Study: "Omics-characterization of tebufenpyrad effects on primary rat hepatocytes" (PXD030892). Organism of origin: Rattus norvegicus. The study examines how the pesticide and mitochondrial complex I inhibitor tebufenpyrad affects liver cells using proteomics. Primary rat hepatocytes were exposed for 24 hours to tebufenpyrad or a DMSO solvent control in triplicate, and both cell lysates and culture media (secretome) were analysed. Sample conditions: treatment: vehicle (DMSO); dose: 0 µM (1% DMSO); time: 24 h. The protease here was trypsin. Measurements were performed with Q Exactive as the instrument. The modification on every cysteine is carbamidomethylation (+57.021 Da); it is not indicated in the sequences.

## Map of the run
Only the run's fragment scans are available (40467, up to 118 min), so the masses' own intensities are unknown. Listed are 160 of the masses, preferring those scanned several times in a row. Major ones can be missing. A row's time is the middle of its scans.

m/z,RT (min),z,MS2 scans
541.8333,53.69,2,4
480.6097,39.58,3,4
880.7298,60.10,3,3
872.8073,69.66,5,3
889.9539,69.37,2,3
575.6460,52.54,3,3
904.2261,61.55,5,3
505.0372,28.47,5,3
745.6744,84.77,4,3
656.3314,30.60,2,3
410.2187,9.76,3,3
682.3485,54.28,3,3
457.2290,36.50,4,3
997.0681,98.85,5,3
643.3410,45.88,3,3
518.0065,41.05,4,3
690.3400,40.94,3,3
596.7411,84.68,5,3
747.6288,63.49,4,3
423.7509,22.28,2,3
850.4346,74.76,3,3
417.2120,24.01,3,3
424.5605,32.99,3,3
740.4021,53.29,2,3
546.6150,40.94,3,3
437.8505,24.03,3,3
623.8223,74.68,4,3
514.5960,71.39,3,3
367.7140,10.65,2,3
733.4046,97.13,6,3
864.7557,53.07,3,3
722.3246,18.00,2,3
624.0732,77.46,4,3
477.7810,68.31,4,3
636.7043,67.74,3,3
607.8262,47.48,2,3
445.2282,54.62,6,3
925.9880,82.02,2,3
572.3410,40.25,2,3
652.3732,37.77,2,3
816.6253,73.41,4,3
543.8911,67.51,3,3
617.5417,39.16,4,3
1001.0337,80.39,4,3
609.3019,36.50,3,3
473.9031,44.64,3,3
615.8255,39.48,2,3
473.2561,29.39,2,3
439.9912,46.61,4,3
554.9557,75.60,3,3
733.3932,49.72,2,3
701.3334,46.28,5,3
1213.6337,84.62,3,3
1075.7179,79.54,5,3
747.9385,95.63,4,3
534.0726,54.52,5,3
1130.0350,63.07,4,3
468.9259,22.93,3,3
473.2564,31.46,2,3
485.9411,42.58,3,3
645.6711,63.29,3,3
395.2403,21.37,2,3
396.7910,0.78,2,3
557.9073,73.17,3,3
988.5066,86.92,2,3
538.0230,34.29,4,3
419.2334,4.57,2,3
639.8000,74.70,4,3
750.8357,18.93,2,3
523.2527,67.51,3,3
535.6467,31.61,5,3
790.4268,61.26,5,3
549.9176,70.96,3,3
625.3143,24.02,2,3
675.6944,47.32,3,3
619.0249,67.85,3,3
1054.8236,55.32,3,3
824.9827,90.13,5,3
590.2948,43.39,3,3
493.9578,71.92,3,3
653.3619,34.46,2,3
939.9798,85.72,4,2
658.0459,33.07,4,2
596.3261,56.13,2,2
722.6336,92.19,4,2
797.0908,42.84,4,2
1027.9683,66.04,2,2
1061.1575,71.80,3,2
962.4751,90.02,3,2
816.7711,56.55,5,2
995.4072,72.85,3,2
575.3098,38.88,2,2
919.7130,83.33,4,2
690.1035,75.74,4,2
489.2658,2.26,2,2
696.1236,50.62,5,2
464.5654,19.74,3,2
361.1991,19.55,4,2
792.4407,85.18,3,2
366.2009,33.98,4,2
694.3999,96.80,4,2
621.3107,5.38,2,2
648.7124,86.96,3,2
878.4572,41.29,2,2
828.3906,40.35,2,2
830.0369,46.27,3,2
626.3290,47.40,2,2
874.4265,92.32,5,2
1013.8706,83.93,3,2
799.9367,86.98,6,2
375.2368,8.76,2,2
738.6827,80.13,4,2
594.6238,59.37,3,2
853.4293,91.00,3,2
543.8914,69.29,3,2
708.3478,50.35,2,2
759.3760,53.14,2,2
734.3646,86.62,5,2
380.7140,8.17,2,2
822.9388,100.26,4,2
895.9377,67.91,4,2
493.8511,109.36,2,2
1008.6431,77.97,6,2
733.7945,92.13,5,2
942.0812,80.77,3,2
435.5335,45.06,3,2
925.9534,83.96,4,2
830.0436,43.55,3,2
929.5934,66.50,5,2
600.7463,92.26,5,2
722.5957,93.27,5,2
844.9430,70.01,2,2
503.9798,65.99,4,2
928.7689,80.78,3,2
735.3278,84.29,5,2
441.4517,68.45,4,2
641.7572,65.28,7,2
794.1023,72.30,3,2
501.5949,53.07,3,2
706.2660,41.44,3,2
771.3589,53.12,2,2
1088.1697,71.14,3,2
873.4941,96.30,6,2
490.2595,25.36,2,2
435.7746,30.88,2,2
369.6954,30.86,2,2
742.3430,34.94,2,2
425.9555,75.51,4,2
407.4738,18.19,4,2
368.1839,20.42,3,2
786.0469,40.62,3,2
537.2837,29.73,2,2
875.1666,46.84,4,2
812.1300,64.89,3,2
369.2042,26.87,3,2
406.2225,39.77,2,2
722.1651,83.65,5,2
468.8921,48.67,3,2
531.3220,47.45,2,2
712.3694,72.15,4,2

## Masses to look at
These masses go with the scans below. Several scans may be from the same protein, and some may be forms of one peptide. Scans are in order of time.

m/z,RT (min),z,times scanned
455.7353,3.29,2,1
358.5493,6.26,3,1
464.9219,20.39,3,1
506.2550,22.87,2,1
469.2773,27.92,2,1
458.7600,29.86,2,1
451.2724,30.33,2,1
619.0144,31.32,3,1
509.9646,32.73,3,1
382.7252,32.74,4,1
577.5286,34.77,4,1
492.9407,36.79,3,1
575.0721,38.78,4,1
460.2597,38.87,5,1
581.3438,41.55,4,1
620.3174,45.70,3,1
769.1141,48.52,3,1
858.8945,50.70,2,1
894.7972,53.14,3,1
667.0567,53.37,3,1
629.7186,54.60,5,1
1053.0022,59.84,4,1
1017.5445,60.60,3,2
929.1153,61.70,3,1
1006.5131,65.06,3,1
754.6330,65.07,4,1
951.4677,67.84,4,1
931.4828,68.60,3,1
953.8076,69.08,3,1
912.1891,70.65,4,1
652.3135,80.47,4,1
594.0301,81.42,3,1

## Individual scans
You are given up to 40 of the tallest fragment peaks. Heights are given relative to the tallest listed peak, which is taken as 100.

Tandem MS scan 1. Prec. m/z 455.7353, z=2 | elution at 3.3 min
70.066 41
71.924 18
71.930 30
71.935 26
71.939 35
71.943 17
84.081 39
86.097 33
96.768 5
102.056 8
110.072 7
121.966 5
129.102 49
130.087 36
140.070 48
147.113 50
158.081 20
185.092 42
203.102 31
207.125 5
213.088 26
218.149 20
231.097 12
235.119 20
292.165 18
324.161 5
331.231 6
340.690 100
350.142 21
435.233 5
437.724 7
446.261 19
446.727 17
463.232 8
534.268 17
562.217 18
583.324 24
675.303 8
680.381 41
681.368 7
Assignments:
70.066: imm P
84.081: imm K-NH3
86.097: imm L/I
102.056: a1
110.072: imm H
129.102: y1-H2O
130.087: y1-NH3
147.113: y1
203.102: a2
207.125: PH-CO internal
213.088: b2-H2O
218.149: y2
231.097: b2
235.119: PH internal
292.165: y5²⁺
331.231: y3
340.690: y6²⁺
446.261: y4
446.727: parent-H2O²⁺
463.232: PHDI internal
534.268: PHDIA internal
562.217: b5-H2O
583.324: y5
675.303: b6-H2O
680.381: y6
Call: ETPHDIAK (99%)
From: Sorbitol dehydrogenase (Sord, P27867)

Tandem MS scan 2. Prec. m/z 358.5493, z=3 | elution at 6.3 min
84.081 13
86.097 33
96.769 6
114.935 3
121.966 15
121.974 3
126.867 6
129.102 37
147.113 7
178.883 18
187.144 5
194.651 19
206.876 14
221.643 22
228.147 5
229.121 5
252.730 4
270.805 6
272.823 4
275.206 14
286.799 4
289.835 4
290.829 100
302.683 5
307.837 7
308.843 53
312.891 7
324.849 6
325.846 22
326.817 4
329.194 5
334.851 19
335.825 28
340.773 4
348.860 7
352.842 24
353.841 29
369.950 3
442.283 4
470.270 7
Assignments:
84.081: imm K-NH3
86.097: imm L/I
129.102: y1-H2O
147.113: y1
194.651: y3²⁺
228.147: b2
275.206: y2
302.683: y5²⁺
329.194: a3
470.270: b4
Call: AREITDLKK (75%)
From: Insulin-like growth factor-binding protein 1 (Igfbp1, P21743), if the peptide is right

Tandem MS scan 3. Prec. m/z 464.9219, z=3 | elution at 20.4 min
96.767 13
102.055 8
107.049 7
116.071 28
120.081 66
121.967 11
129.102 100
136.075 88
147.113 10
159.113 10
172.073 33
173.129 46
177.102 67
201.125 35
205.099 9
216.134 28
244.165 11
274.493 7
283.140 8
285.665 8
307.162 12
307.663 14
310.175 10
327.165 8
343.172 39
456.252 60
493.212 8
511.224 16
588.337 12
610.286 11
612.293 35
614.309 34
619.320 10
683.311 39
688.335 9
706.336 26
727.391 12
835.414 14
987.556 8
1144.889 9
Assignments:
102.055: imm E
116.071: y1
136.075: imm Y
244.165: y2
285.665: y5-H2O²⁺
343.172: b3
456.252: b4
588.337: y5
619.320: b5
688.335: b6-H2O
Call: RADLYSVESKKP (90%)
From: Omega-amidase NIT2 (Nit2, Q497B0)

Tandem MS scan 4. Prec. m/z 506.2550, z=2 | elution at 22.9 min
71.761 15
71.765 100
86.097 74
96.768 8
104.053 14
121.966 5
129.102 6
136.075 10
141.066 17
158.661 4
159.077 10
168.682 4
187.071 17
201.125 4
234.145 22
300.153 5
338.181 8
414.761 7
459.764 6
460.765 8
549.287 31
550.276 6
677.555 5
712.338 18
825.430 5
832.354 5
Assignments:
86.097: imm L/I
129.102: y1-H2O
136.075: imm Y
159.077: a2
187.071: b2
234.145: y2
300.153: b3
549.287: y5
712.338: y6
825.430: y7
Call: ADLYSVESK (99%)
From: Omega-amidase NIT2 (Nit2, Q497B0)

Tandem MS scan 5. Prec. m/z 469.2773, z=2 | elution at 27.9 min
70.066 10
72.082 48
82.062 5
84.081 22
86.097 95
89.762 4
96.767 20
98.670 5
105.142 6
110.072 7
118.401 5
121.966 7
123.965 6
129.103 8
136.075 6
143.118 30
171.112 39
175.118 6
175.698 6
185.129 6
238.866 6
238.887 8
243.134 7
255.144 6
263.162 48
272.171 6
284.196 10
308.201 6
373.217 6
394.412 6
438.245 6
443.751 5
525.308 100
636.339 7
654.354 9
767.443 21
Assignments:
70.066: imm P
72.082: imm V
86.097: imm L/I
143.118: a2
171.112: b2
175.118: y1
185.129: AI internal
243.134: IE internal
255.144: y2-NH3
263.162: y5²⁺
272.171: y2
284.196: b3
525.308: y5
636.339: y6-H2O
654.354: y6
767.443: y7
Call: VAIEPGVPR (99%)
From: Sorbitol dehydrogenase (Sord, P27867)

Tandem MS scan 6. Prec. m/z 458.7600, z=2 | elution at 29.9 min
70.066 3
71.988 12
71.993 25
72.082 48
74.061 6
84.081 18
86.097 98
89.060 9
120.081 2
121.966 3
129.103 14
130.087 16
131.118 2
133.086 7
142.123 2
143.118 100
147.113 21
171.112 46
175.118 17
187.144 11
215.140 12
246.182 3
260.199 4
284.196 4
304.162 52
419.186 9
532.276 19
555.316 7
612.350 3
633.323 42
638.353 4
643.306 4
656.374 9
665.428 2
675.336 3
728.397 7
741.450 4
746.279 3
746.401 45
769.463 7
Assignments:
72.082: imm V
74.061: imm T
86.097: imm L/I
143.118: a2
171.112: b2
175.118: y1
187.144: LT-CO internal
215.140: LT internal
284.196: b3
304.162: y2
419.186: y3
532.276: y4
633.323: y5
728.397: y6-H2O
746.401: y6
Call: AVLTLDER (99%)
From: Alpha-1-antiproteinase (Serpina1, P17475)

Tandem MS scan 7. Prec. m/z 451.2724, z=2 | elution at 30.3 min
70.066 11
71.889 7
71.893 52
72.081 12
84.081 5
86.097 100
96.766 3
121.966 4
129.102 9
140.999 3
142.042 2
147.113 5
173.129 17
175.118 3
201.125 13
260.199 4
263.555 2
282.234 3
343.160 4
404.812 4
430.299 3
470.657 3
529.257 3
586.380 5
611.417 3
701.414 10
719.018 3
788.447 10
Assignments:
72.081: imm V
84.081: imm K-NH3
86.097: imm L/I
129.102: y1-H2O
147.113: y1
173.129: a2
201.125: b2
260.199: y2
343.160: DGVA internal
430.299: y4
701.414: y7
788.447: y8
Call: LSDGVAVLK (85%)
From: 60 kDa heat shock protein, mitochondrial (Hspd1, P63039)

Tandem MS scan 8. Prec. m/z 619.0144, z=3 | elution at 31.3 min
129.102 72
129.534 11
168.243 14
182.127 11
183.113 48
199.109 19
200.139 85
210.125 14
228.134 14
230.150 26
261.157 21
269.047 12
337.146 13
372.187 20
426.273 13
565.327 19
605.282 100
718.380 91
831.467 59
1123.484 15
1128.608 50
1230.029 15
Assignments:
129.102: y1-H2O
199.109: PT internal
200.139: a2
210.125: b2-H2O
228.134: b2
230.150: TK internal
261.157: y3
372.187: y4-H2O
426.273: VTKP internal
605.282: y6
718.380: y7
831.467: y8
1128.608: y11
Call: QVGNVTKPTVIISQEGGK (90%)
From: Fatty acid-binding protein, brain (Fabp7, P55051)

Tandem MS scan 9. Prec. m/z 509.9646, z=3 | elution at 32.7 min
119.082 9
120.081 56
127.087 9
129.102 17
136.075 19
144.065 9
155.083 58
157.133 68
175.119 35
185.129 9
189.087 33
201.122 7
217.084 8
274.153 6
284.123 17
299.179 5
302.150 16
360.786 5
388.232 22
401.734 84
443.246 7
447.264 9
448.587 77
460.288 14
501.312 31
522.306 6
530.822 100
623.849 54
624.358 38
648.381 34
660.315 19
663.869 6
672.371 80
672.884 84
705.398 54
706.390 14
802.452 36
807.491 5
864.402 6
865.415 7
Assignments:
157.133: a2
175.119: y1
185.129: b2
284.123: PGE internal
299.179: y5²⁺
448.587: y12³⁺
460.288: y4
522.306: y9-NH3²⁺
530.822: y9²⁺
623.849: y11²⁺
663.869: y12-NH3²⁺
672.371: y12²⁺
807.491: y7
Call: ALPGEPRPLHALTR (99%)
From: Insulin-like growth factor-binding protein 1 (Igfbp1, P21743)

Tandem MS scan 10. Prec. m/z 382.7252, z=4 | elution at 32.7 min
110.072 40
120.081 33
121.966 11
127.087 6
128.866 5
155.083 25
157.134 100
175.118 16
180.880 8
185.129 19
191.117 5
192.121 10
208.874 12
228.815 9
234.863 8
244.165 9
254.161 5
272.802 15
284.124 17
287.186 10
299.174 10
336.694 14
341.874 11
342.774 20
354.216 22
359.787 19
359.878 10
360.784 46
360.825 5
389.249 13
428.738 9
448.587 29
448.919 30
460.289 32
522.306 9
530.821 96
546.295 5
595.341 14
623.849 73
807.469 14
The same neutral mass as scan 9, in a different charge state and at about the same time. Shared peaks include scan 9's b2, y1, y4, y5²⁺, y9²⁺, y11²⁺ and y12³⁺.
Assignments:
110.072: imm H
127.087: PG-CO internal
155.083: PG internal
157.134: a2
175.118: y1
185.129: b2
254.161: PR internal
284.124: PGE internal
299.174: y5²⁺
336.694: y12⁴⁺
354.216: y9³⁺
389.249: y3
448.587: y12³⁺
448.919: y12³⁺ iso1
460.289: y4
522.306: y9-NH3²⁺
530.821: y9²⁺
595.341: y10²⁺
623.849: y11²⁺
807.469: y7
Call: ALPGEPRPLHALTR (99%)
From: Insulin-like growth factor-binding protein 1 (Igfbp1, P21743)

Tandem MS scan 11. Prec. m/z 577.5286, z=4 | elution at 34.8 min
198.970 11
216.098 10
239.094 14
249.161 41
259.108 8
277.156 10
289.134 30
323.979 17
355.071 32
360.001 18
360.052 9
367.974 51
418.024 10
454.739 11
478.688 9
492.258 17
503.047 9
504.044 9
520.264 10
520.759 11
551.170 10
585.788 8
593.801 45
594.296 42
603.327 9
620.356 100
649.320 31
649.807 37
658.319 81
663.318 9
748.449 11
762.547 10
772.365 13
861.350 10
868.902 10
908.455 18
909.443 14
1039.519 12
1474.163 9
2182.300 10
Assignments:
216.098: SQ internal
249.161: a2
277.156: b2
289.134: CK internal
454.739: y7²⁺
520.264: y8²⁺
593.801: y9²⁺
603.327: y5-NH3
620.356: y5
649.320: y10-H2O²⁺
649.807: y10-NH3²⁺
658.319: y10²⁺
748.449: y6
1039.519: y8
Call: IYSQSGENIEFMCKPGYRK (90%)
From: Complement factor H (Cfh, Q91YB6)

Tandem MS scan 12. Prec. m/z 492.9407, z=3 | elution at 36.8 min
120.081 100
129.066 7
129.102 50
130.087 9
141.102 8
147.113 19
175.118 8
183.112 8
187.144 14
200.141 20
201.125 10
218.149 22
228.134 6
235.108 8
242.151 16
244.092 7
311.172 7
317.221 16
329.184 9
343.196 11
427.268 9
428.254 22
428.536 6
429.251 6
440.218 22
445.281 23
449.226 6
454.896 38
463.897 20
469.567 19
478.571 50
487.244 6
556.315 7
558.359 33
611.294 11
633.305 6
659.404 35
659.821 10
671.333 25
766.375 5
Assignments:
120.081: imm F
129.066: GA internal
129.102: y1-H2O
130.087: y1-NH3
147.113: y1
183.112: b2-NH3
200.141: b2
201.125: y2-NH3
218.149: y2
228.134: QV internal
242.151: IQ internal
311.172: b3-H2O
317.221: y3
329.184: b3
427.268: y4-H2O
428.254: b4
445.281: y4
556.315: b6
558.359: y5
659.404: y6
671.333: b7
Call: AKEVGADFTIQVAK (99%)
From: Sorbitol dehydrogenase (Sord, P27867)

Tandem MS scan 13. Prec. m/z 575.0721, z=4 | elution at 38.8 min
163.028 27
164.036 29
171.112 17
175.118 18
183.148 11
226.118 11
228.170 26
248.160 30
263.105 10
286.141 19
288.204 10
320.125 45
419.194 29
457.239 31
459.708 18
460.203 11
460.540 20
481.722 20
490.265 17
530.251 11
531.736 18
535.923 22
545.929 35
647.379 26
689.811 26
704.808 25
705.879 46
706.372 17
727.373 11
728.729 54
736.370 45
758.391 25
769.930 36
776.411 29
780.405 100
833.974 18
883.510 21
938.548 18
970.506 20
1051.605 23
Assignments:
171.112: b2
248.160: y2
286.141: b3
320.125: GDF internal
419.194: GDFV internal
457.239: y9²⁺
647.379: y7
705.879: y14²⁺
728.729: y21³⁺
758.391: y8-H2O
769.930: y15²⁺
776.411: y8
833.974: y16²⁺
883.510: y17²⁺
970.506: y10
Call: IGDFVVKKPMVLGHEAAGTVTK (99%)
From: Sorbitol dehydrogenase (Sord, P27867)

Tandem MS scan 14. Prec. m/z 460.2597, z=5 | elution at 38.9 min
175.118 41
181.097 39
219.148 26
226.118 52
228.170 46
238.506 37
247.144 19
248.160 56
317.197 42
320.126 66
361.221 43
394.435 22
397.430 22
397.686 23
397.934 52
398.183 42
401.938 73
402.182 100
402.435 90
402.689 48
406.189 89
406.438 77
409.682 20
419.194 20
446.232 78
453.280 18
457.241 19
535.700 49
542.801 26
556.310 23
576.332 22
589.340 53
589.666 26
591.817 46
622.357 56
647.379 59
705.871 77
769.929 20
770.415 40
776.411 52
The same neutral mass as scan 13, at another charge and at about the same time. Shared peaks include scan 13's y2, y7, y8, y9²⁺, y14²⁺ and y15²⁺.
Assignments:
248.160: y2
419.194: GDFV internal
457.241: y9²⁺
556.310: y16³⁺
576.332: y6
589.340: y17³⁺
591.817: y12²⁺
622.357: y18³⁺
647.379: y7
705.871: y14²⁺
769.929: y15²⁺
776.411: y8
Call: IGDFVVKKPMVLGHEAAGTVTK (99%)
From: Sorbitol dehydrogenase (Sord, P27867)

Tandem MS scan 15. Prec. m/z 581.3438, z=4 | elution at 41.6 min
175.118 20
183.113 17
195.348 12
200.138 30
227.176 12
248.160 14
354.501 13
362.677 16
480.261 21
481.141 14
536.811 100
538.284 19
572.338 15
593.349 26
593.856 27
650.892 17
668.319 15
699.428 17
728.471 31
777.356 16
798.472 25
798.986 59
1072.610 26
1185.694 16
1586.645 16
Compared with scan 8, this peptide measures about 467.32 Da heavier. Shifted by that mass: that scan's y3 to 728.471 (y7 here), y6 to 1072.610 (y10 here), y7 to 1185.694 (y11 here).
Assignments:
175.118: y1
200.138: a2
227.176: II internal
480.261: b5-H2O
536.811: y10²⁺
593.349: y11²⁺
699.428: y13²⁺
728.471: y7
798.472: y15²⁺
1072.610: y10
1185.694: y11
Call: QVGNVTKPTVIISQEGGKVVIR (90%)
From: Fatty acid-binding protein, brain (Fabp7, P55051)

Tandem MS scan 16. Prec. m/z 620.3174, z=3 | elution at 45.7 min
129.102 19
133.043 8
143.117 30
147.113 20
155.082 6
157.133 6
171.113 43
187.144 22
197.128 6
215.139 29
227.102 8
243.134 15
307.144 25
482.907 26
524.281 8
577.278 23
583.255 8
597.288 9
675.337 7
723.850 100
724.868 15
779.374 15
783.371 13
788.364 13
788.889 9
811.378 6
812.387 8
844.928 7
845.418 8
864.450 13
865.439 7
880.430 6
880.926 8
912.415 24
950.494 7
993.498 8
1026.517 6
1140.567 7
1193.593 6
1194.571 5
Assignments:
129.102: y1-H2O
133.043: imm C(cam)
143.117: a2
147.113: y1
155.082: PG internal
171.113: b2
197.128: VP internal
215.139: IE-CO internal
227.102: EP internal
243.134: IE internal
307.144: y2
583.255: y4
597.288: y9²⁺
675.337: y11²⁺
723.850: y12²⁺
779.374: y13-H2O²⁺
788.364: y13²⁺
811.378: y6
844.928: y14²⁺
880.430: y15²⁺
880.926: y15²⁺ iso1
Call: VAIEPGVPREIDEFCK (99%)
From: Sorbitol dehydrogenase (Sord, P27867)

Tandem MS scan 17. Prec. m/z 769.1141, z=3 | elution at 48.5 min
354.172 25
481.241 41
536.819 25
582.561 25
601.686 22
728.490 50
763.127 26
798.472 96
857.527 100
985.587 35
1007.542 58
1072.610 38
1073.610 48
Relative to scan 15, the neutral mass is about 17.03 Da lighter. Recurring here: scan 15's y10, y10²⁺ and y15²⁺.
Assignments:
481.241: b5
536.819: y10²⁺
728.490: y7
798.472: y15²⁺
857.527: y8
985.587: y9
1007.542: b10
1072.610: y10
1073.610: y10 iso1
Call: (pyro)-QVGNVTKPTVIISQEGGKVVIR (90%)
From: Fatty acid-binding protein, brain (Fabp7, P55051)

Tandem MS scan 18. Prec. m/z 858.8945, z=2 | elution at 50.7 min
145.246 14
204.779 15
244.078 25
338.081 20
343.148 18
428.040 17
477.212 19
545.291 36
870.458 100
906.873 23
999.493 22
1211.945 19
Assignments:
244.078: b2-H2O
343.148: b3-H2O
545.291: y4
870.458: y7
999.493: y8
Call: CTVNGWEPEVPCLR (60%)
From: Complement factor H (Cfh, Q91YB6), if the peptide is right

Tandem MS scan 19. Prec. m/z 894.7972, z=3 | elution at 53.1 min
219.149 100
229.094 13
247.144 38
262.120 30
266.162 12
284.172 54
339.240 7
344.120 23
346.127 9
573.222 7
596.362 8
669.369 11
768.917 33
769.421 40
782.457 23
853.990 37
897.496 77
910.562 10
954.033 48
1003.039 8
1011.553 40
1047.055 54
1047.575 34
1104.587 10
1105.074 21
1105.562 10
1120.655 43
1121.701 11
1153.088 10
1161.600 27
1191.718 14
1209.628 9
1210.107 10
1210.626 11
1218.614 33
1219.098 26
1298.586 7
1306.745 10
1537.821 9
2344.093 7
Assignments:
219.149: a2
229.094: NN internal
247.144: b2
262.120: FN internal
266.162: y2-H2O
284.172: y2
339.240: PLK internal
344.120: NND internal
346.127: TED internal
573.222: b5-NH3
596.362: y11²⁺
669.369: y6
768.917: y14²⁺
769.421: y14²⁺ iso1
782.457: y7
853.990: y16²⁺
897.496: y17²⁺
910.562: y8
954.033: y18²⁺
1003.039: y19-NH3²⁺
1011.553: y19²⁺
1047.055: y20²⁺
1104.587: y21²⁺
1153.088: y22-NH3²⁺
1161.600: y22²⁺
1191.718: y11
1209.628: y23-H2O²⁺
1210.107: y23-NH3²⁺
1218.614: y23²⁺
1306.745: y12
Call: VFNNDADLSGITEDAPLKLSQAVHK (99%)
From: Alpha-1-antiproteinase (Serpina1, P17475)

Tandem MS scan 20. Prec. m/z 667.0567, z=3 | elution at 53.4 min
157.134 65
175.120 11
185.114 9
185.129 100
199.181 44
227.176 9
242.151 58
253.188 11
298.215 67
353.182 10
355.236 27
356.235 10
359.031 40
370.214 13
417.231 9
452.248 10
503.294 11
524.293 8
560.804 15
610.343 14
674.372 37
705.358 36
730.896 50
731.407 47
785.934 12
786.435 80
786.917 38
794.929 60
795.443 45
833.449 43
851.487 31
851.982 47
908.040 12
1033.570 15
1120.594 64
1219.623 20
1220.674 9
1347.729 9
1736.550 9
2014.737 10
Assignments:
157.134: a2
175.120: y1
185.129: b2
199.181: LI-CO internal
227.176: LI internal
242.151: IQ internal
298.215: b3
353.182: y6²⁺
355.236: LIQ internal
417.231: y7²⁺
503.294: y4
560.804: y10²⁺
610.343: y11²⁺
674.372: y12²⁺
705.358: y6
730.896: y13²⁺
785.934: y14-H2O²⁺
786.435: y14-NH3²⁺
794.929: y14²⁺
833.449: y7
851.487: y15²⁺
851.982: y15²⁺ iso1
1033.570: y9
1120.594: y10
1347.729: y12
Call: LALIQLQVSSIKSDNITR (99%)
From: Omega-amidase NIT2 (Nit2, Q497B0)

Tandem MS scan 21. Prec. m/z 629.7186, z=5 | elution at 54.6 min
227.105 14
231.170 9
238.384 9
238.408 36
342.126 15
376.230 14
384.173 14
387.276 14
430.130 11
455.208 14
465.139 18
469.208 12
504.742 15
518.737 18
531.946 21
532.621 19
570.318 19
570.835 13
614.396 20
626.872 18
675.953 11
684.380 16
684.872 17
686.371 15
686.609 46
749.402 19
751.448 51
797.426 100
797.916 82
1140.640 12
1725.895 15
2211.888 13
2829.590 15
Assignments:
342.126: PED internal
376.230: y6²⁺
384.173: b3-H2O
387.276: y3
455.208: IPED internal
531.946: y13³⁺
570.318: y9²⁺
614.396: y5
626.872: y10²⁺
684.380: y11²⁺
751.448: y6
797.426: y13²⁺
Call: WSQPPTCLHACVIPEDIMEKHNIVLR isolated at M+1 (90%)
From: Complement factor H (Cfh, Q91YB6)

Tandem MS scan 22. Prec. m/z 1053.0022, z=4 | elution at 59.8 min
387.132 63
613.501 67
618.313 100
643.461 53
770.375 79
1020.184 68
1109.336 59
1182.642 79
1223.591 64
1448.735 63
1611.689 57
Assignments:
387.132: PEC internal
618.313: y6
770.375: b8
1182.642: b12
1448.735: y13
Call: EAAKQGANIVSLPECFN(deam)SPYGTNYFPEYAEKIPGESTK isolated at M+1 (25%); EAAKQGANIVSLPECFNSPYGTN(deam)YFPEYAEKIPGESTK isolated at M+1 (25%); EAAKQGANIVSLPECFNSPYGTNYFPEYAEKIPGESTK isolated at M+2 (10%)
From: Omega-amidase NIT2 (Nit2, Q497B0), if the peptide is right

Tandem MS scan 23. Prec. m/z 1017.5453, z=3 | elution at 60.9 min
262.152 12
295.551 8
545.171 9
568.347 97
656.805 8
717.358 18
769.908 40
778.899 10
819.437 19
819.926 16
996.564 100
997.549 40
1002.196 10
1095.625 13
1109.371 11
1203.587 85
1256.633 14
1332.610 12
Assignments:
568.347: y5
769.908: b16-H2O²⁺
778.899: b16²⁺
819.437: b17-H2O²⁺
819.926: b17-NH3²⁺
996.564: y9
997.549: y20²⁺
1095.625: y10
1256.633: b12
Call: AVLTLDERGTEAAGATVVEAVPMSLPPQVK isolated at M+1 (60%)
From: Alpha-1-antiproteinase (Serpina1, P17475), if the peptide is right

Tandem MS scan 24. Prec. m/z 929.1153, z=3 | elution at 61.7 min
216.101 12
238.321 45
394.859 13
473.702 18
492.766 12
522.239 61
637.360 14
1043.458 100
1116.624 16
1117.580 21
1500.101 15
Assignments:
473.702: y8²⁺
492.766: b9-H2O²⁺
522.239: y9²⁺
1043.458: y9
Call: IGRYNLTPSIFFCATPPDDGNLCR isolated at M+1 (60%)
From: Sorbitol dehydrogenase (Sord, P27867), if the peptide is right

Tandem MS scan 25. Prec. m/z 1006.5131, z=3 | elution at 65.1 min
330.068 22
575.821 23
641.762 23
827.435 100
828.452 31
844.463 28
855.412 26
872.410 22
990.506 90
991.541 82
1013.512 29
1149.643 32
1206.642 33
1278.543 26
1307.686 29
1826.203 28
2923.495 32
Assignments:
827.435: y6-NH3
844.463: y6
990.506: b8
1013.512: y18²⁺
1206.642: y10
1307.686: y11
Call: RGCQLLVYPGAFNMTTGPAHWELLQR isolated at M+2 (60%)
From: Omega-amidase NIT2 (Nit2, Q497B0), if the peptide is right

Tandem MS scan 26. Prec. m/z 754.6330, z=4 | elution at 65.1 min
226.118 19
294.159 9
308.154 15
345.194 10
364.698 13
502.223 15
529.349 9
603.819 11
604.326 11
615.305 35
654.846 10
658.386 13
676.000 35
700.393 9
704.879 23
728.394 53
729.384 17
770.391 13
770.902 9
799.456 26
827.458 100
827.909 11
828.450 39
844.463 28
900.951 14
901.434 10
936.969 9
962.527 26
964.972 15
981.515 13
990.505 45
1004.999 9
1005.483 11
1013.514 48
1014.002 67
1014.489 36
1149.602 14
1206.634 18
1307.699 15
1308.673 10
Assignments:
226.118: PGA internal
308.154: b5²⁺
364.698: b6²⁺
502.223: b4
529.349: y4
603.819: y10²⁺
604.326: y10²⁺ iso1
615.305: b5
658.386: y5
676.000: y18³⁺
700.393: a6
704.879: y12²⁺
728.394: b6
770.391: y13²⁺
799.456: a7
827.458: b7
844.463: y6
900.951: y15²⁺
962.527: a8
964.972: y17²⁺
981.515: y7
990.505: b8
1004.999: y18-NH3²⁺
1013.514: y18²⁺
1149.602: y9
1206.634: y10
1307.699: y11
Call: RGCQLLVYPGAFNMTTGPAHWELLQR (99%)
From: Omega-amidase NIT2 (Nit2, Q497B0)

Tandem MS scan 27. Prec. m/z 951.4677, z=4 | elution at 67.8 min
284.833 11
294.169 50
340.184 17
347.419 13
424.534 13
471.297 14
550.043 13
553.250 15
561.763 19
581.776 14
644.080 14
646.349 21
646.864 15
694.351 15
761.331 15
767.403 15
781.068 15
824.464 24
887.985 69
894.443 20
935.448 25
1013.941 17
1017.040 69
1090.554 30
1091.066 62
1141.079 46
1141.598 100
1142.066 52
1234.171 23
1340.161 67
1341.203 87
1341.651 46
Assignments:
340.184: IEP internal
553.250: b9-NH3²⁺
561.763: b9²⁺
646.349: y11²⁺
767.403: y13²⁺
887.985: y16²⁺
1013.941: b17²⁺
1017.040: y18²⁺
1090.554: y19²⁺
1141.079: y20²⁺
1340.161: y24²⁺
Call: HSADFCYKLPDSVTFEEGALIEPLSVGIYACRR isolated at M+2 (60%)
From: Sorbitol dehydrogenase (Sord, P27867), if the peptide is right

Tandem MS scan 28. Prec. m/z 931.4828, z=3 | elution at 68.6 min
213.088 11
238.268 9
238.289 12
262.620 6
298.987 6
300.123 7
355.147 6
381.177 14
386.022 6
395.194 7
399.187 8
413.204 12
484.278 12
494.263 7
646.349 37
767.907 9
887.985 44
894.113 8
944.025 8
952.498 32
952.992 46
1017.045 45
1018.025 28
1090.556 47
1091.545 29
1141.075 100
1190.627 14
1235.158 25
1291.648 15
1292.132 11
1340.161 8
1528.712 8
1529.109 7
Assignments:
213.088: PD internal
395.194: b4-H2O
399.187: PDSV internal
413.204: b4
494.263: b5-H2O
646.349: y11²⁺
887.985: y16²⁺
952.498: y17²⁺
952.992: y17²⁺ iso1
1017.045: y18²⁺
1090.556: y19²⁺
1141.075: y20²⁺
1190.627: y21²⁺
1291.648: y23²⁺
1340.161: y24²⁺
Call: LPDSVTFEEGALIEPLSVGIYACRR (90%)
From: Sorbitol dehydrogenase (Sord, P27867)

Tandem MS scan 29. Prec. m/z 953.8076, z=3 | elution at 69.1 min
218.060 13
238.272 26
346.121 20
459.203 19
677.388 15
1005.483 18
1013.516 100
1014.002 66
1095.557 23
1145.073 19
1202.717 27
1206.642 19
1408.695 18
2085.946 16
Compared with scan 26, this peptide measures about 156.10 Da lighter. Shared peaks include scan 26's y10 and y18²⁺. Shifted by that mass: that scan's b4 to 346.121 (b3 here), b5 to 459.203 (b4 here).
Assignments:
218.060: b2
346.121: b3
459.203: b4
1013.516: y18²⁺
1206.642: y10
Call: GCQLLVYPGAFNMTTGPAHWELLQR (60%)
From: Omega-amidase NIT2 (Nit2, Q497B0), if the peptide is right

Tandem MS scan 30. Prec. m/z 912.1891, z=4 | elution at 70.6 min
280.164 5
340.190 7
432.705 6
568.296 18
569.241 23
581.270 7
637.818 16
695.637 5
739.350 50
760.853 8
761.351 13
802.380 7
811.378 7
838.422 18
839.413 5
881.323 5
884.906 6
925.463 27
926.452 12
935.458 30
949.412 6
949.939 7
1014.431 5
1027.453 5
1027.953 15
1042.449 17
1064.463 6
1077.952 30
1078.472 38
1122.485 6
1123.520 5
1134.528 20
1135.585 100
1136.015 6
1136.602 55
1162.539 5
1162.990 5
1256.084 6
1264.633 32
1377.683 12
Assignments:
568.296: y10²⁺
569.241: y4
739.350: y6
760.853: b13²⁺
761.351: b13²⁺ iso1
811.378: b14²⁺
838.422: y7
881.323: b7
884.906: b15²⁺
925.463: y8
949.412: b16²⁺
1042.449: b18²⁺
1122.485: b9
1134.528: b20²⁺
1135.585: y10
1264.633: y11
Call: HSADFCYKLPDSVTFEEGALIEPLSVGIYACR isolated at M+1 (90%)
From: Sorbitol dehydrogenase (Sord, P27867)

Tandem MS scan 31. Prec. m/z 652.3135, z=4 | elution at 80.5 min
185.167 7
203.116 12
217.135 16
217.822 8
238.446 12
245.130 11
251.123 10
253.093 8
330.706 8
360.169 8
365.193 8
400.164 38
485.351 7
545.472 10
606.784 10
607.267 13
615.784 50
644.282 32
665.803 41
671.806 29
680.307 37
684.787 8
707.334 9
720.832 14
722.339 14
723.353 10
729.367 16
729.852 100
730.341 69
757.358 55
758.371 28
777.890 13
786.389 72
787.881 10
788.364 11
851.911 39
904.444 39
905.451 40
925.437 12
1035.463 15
Assignments:
217.135: PF-CO internal
245.130: PF internal
253.093: DH internal
330.706: y6²⁺
400.164: b3
606.784: y11-H2O²⁺
607.267: y11-NH3²⁺
615.784: y11²⁺
644.282: b5
671.806: y12-NH3²⁺
680.307: y12²⁺
720.832: y13-H2O²⁺
723.353: b12-H2O²⁺
729.367: a6
729.852: y13²⁺
757.358: b6
786.389: y14²⁺
851.911: y15²⁺
904.444: b7
905.451: b7 iso1
925.437: y16²⁺
1035.463: b8
Call: FDHPFIFMIVESETQSPLFVGK and a calcium ion in place of two protons (+37.947 Da), position not fixed by the fragments (40%)
From: Alpha-1-antiproteinase (Serpina1, P17475), if the peptide is right

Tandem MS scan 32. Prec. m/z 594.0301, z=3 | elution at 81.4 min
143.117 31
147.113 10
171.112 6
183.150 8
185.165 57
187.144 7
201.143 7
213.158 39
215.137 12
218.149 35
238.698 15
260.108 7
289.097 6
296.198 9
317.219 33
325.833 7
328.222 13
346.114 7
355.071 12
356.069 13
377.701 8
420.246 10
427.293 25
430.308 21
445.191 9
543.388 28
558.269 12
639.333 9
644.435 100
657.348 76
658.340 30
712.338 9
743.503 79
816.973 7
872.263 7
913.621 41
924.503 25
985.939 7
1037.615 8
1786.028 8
Assignments:
143.117: IG-CO internal
147.113: y1
171.112: IG internal
185.165: a2
187.144: TL-CO internal
213.158: b2
215.137: TL internal
218.149: y2
260.108: VC internal
289.097: CGA internal
317.219: y3
328.222: TLL internal
427.293: IVTL internal
430.308: y4
543.388: y5
639.333: b7-H2O
644.435: y6
657.348: b7
743.503: y7
913.621: y9
924.503: b10
Call: VLVCGAGPIGIVTLLVAK (99%)
From: Sorbitol dehydrogenase (Sord, P27867)

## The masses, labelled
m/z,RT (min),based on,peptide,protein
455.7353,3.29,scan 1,ETPHDIAK,Sord
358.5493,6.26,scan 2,AREITDLKK (uncertain),"Igfbp1, if the peptide is right"
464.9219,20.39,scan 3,RADLYSVESKKP,Nit2
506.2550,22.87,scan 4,ADLYSVESK,Nit2
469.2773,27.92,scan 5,VAIEPGVPR,Sord
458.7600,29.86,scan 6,AVLTLDER,Serpina1
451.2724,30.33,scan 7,LSDGVAVLK,Hspd1
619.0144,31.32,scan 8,QVGNVTKPTVIISQEGGK,Fabp7
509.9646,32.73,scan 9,ALPGEPRPLHALTR,Igfbp1
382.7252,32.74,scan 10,ALPGEPRPLHALTR,Igfbp1
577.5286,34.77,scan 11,IYSQSGENIEFMCKPGYRK,Cfh
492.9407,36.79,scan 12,AKEVGADFTIQVAK,Sord
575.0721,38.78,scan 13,IGDFVVKKPMVLGHEAAGTVTK,Sord
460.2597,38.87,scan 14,IGDFVVKKPMVLGHEAAGTVTK,Sord
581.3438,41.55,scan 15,QVGNVTKPTVIISQEGGKVVIR,Fabp7
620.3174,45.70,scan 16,VAIEPGVPREIDEFCK,Sord
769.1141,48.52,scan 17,(pyro)-QVGNVTKPTVIISQEGGKVVIR,Fabp7
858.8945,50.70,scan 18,CTVNGWEPEVPCLR (uncertain),"Cfh, if the peptide is right"
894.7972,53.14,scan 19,VFNNDADLSGITEDAPLKLSQAVHK,Serpina1
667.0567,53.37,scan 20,LALIQLQVSSIKSDNITR,Nit2
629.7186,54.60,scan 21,WSQPPTCLHACVIPEDIMEKHNIVLR isolated at M+1,Cfh
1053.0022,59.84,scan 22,EAAKQGANIVSLPECFN(deam)SPYGTNYFPEYAEKIPGESTK isolated at M+1 (only a guess),"Nit2, if the peptide is right"
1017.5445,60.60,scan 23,AVLTLDERGTEAAGATVVEAVPMSLPPQVK isolated at M+1 (uncertain),"Serpina1, if the peptide is right"
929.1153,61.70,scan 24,IGRYNLTPSIFFCATPPDDGNLCR isolated at M+1 (uncertain),"Sord, if the peptide is right"
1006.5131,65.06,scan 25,RGCQLLVYPGAFNMTTGPAHWELLQR isolated at M+2 (uncertain),"Nit2, if the peptide is right"
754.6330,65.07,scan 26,RGCQLLVYPGAFNMTTGPAHWELLQR,Nit2
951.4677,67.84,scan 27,HSADFCYKLPDSVTFEEGALIEPLSVGIYACRR isolated at M+2 (uncertain),"Sord, if the peptide is right"
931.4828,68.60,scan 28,LPDSVTFEEGALIEPLSVGIYACRR,Sord
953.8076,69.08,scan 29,GCQLLVYPGAFNMTTGPAHWELLQR (uncertain),"Nit2, if the peptide is right"
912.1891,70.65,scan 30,HSADFCYKLPDSVTFEEGALIEPLSVGIYACR isolated at M+1,Sord
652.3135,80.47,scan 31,"FDHPFIFMIVESETQSPLFVGK, carrying a calcium ion in place of two protons (+37.947 Da) at an undetermined site (only a guess)","Serpina1, if the peptide is right"
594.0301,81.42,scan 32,VLVCGAGPIGIVTLLVAK,Sord

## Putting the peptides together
- Scans 1, 5, 12, 13, 14, 16, 28, 30 and 32: 8 peptides of Sorbitol dehydrogenase (Sord, P27867). These scans cover residues 57-78, 92-107, 135-167, 176-193 and 213-234 of its 357 residues. Scans 24 and 27 may belong here too.
- Scans 3, 4, 20 and 26: 4 peptides of Omega-amidase NIT2 (Nit2, Q497B0). These scans cover residues 6-23, 168-193 and 265-276 of its 276 residues. Scans 22, 25 and 29 may belong here too.
- Scans 6 and 19: 2 peptides of Alpha-1-antiproteinase (Serpina1, P17475). These scans cover residues 329-361 of its 411 residues. Scans 23 and 31 may belong here too.
- Scans 8, 15 and 17: 2 peptides of Fatty acid-binding protein, brain (Fabp7, P55051). These scans cover residues 32-53 of its 132 residues.
- Scans 11 and 21: 2 peptides of Complement factor H (Cfh, Q91YB6). These scans cover residues 1164-1189 and 1196-1214 of its 1236 residues. Scan 18 may belong here too.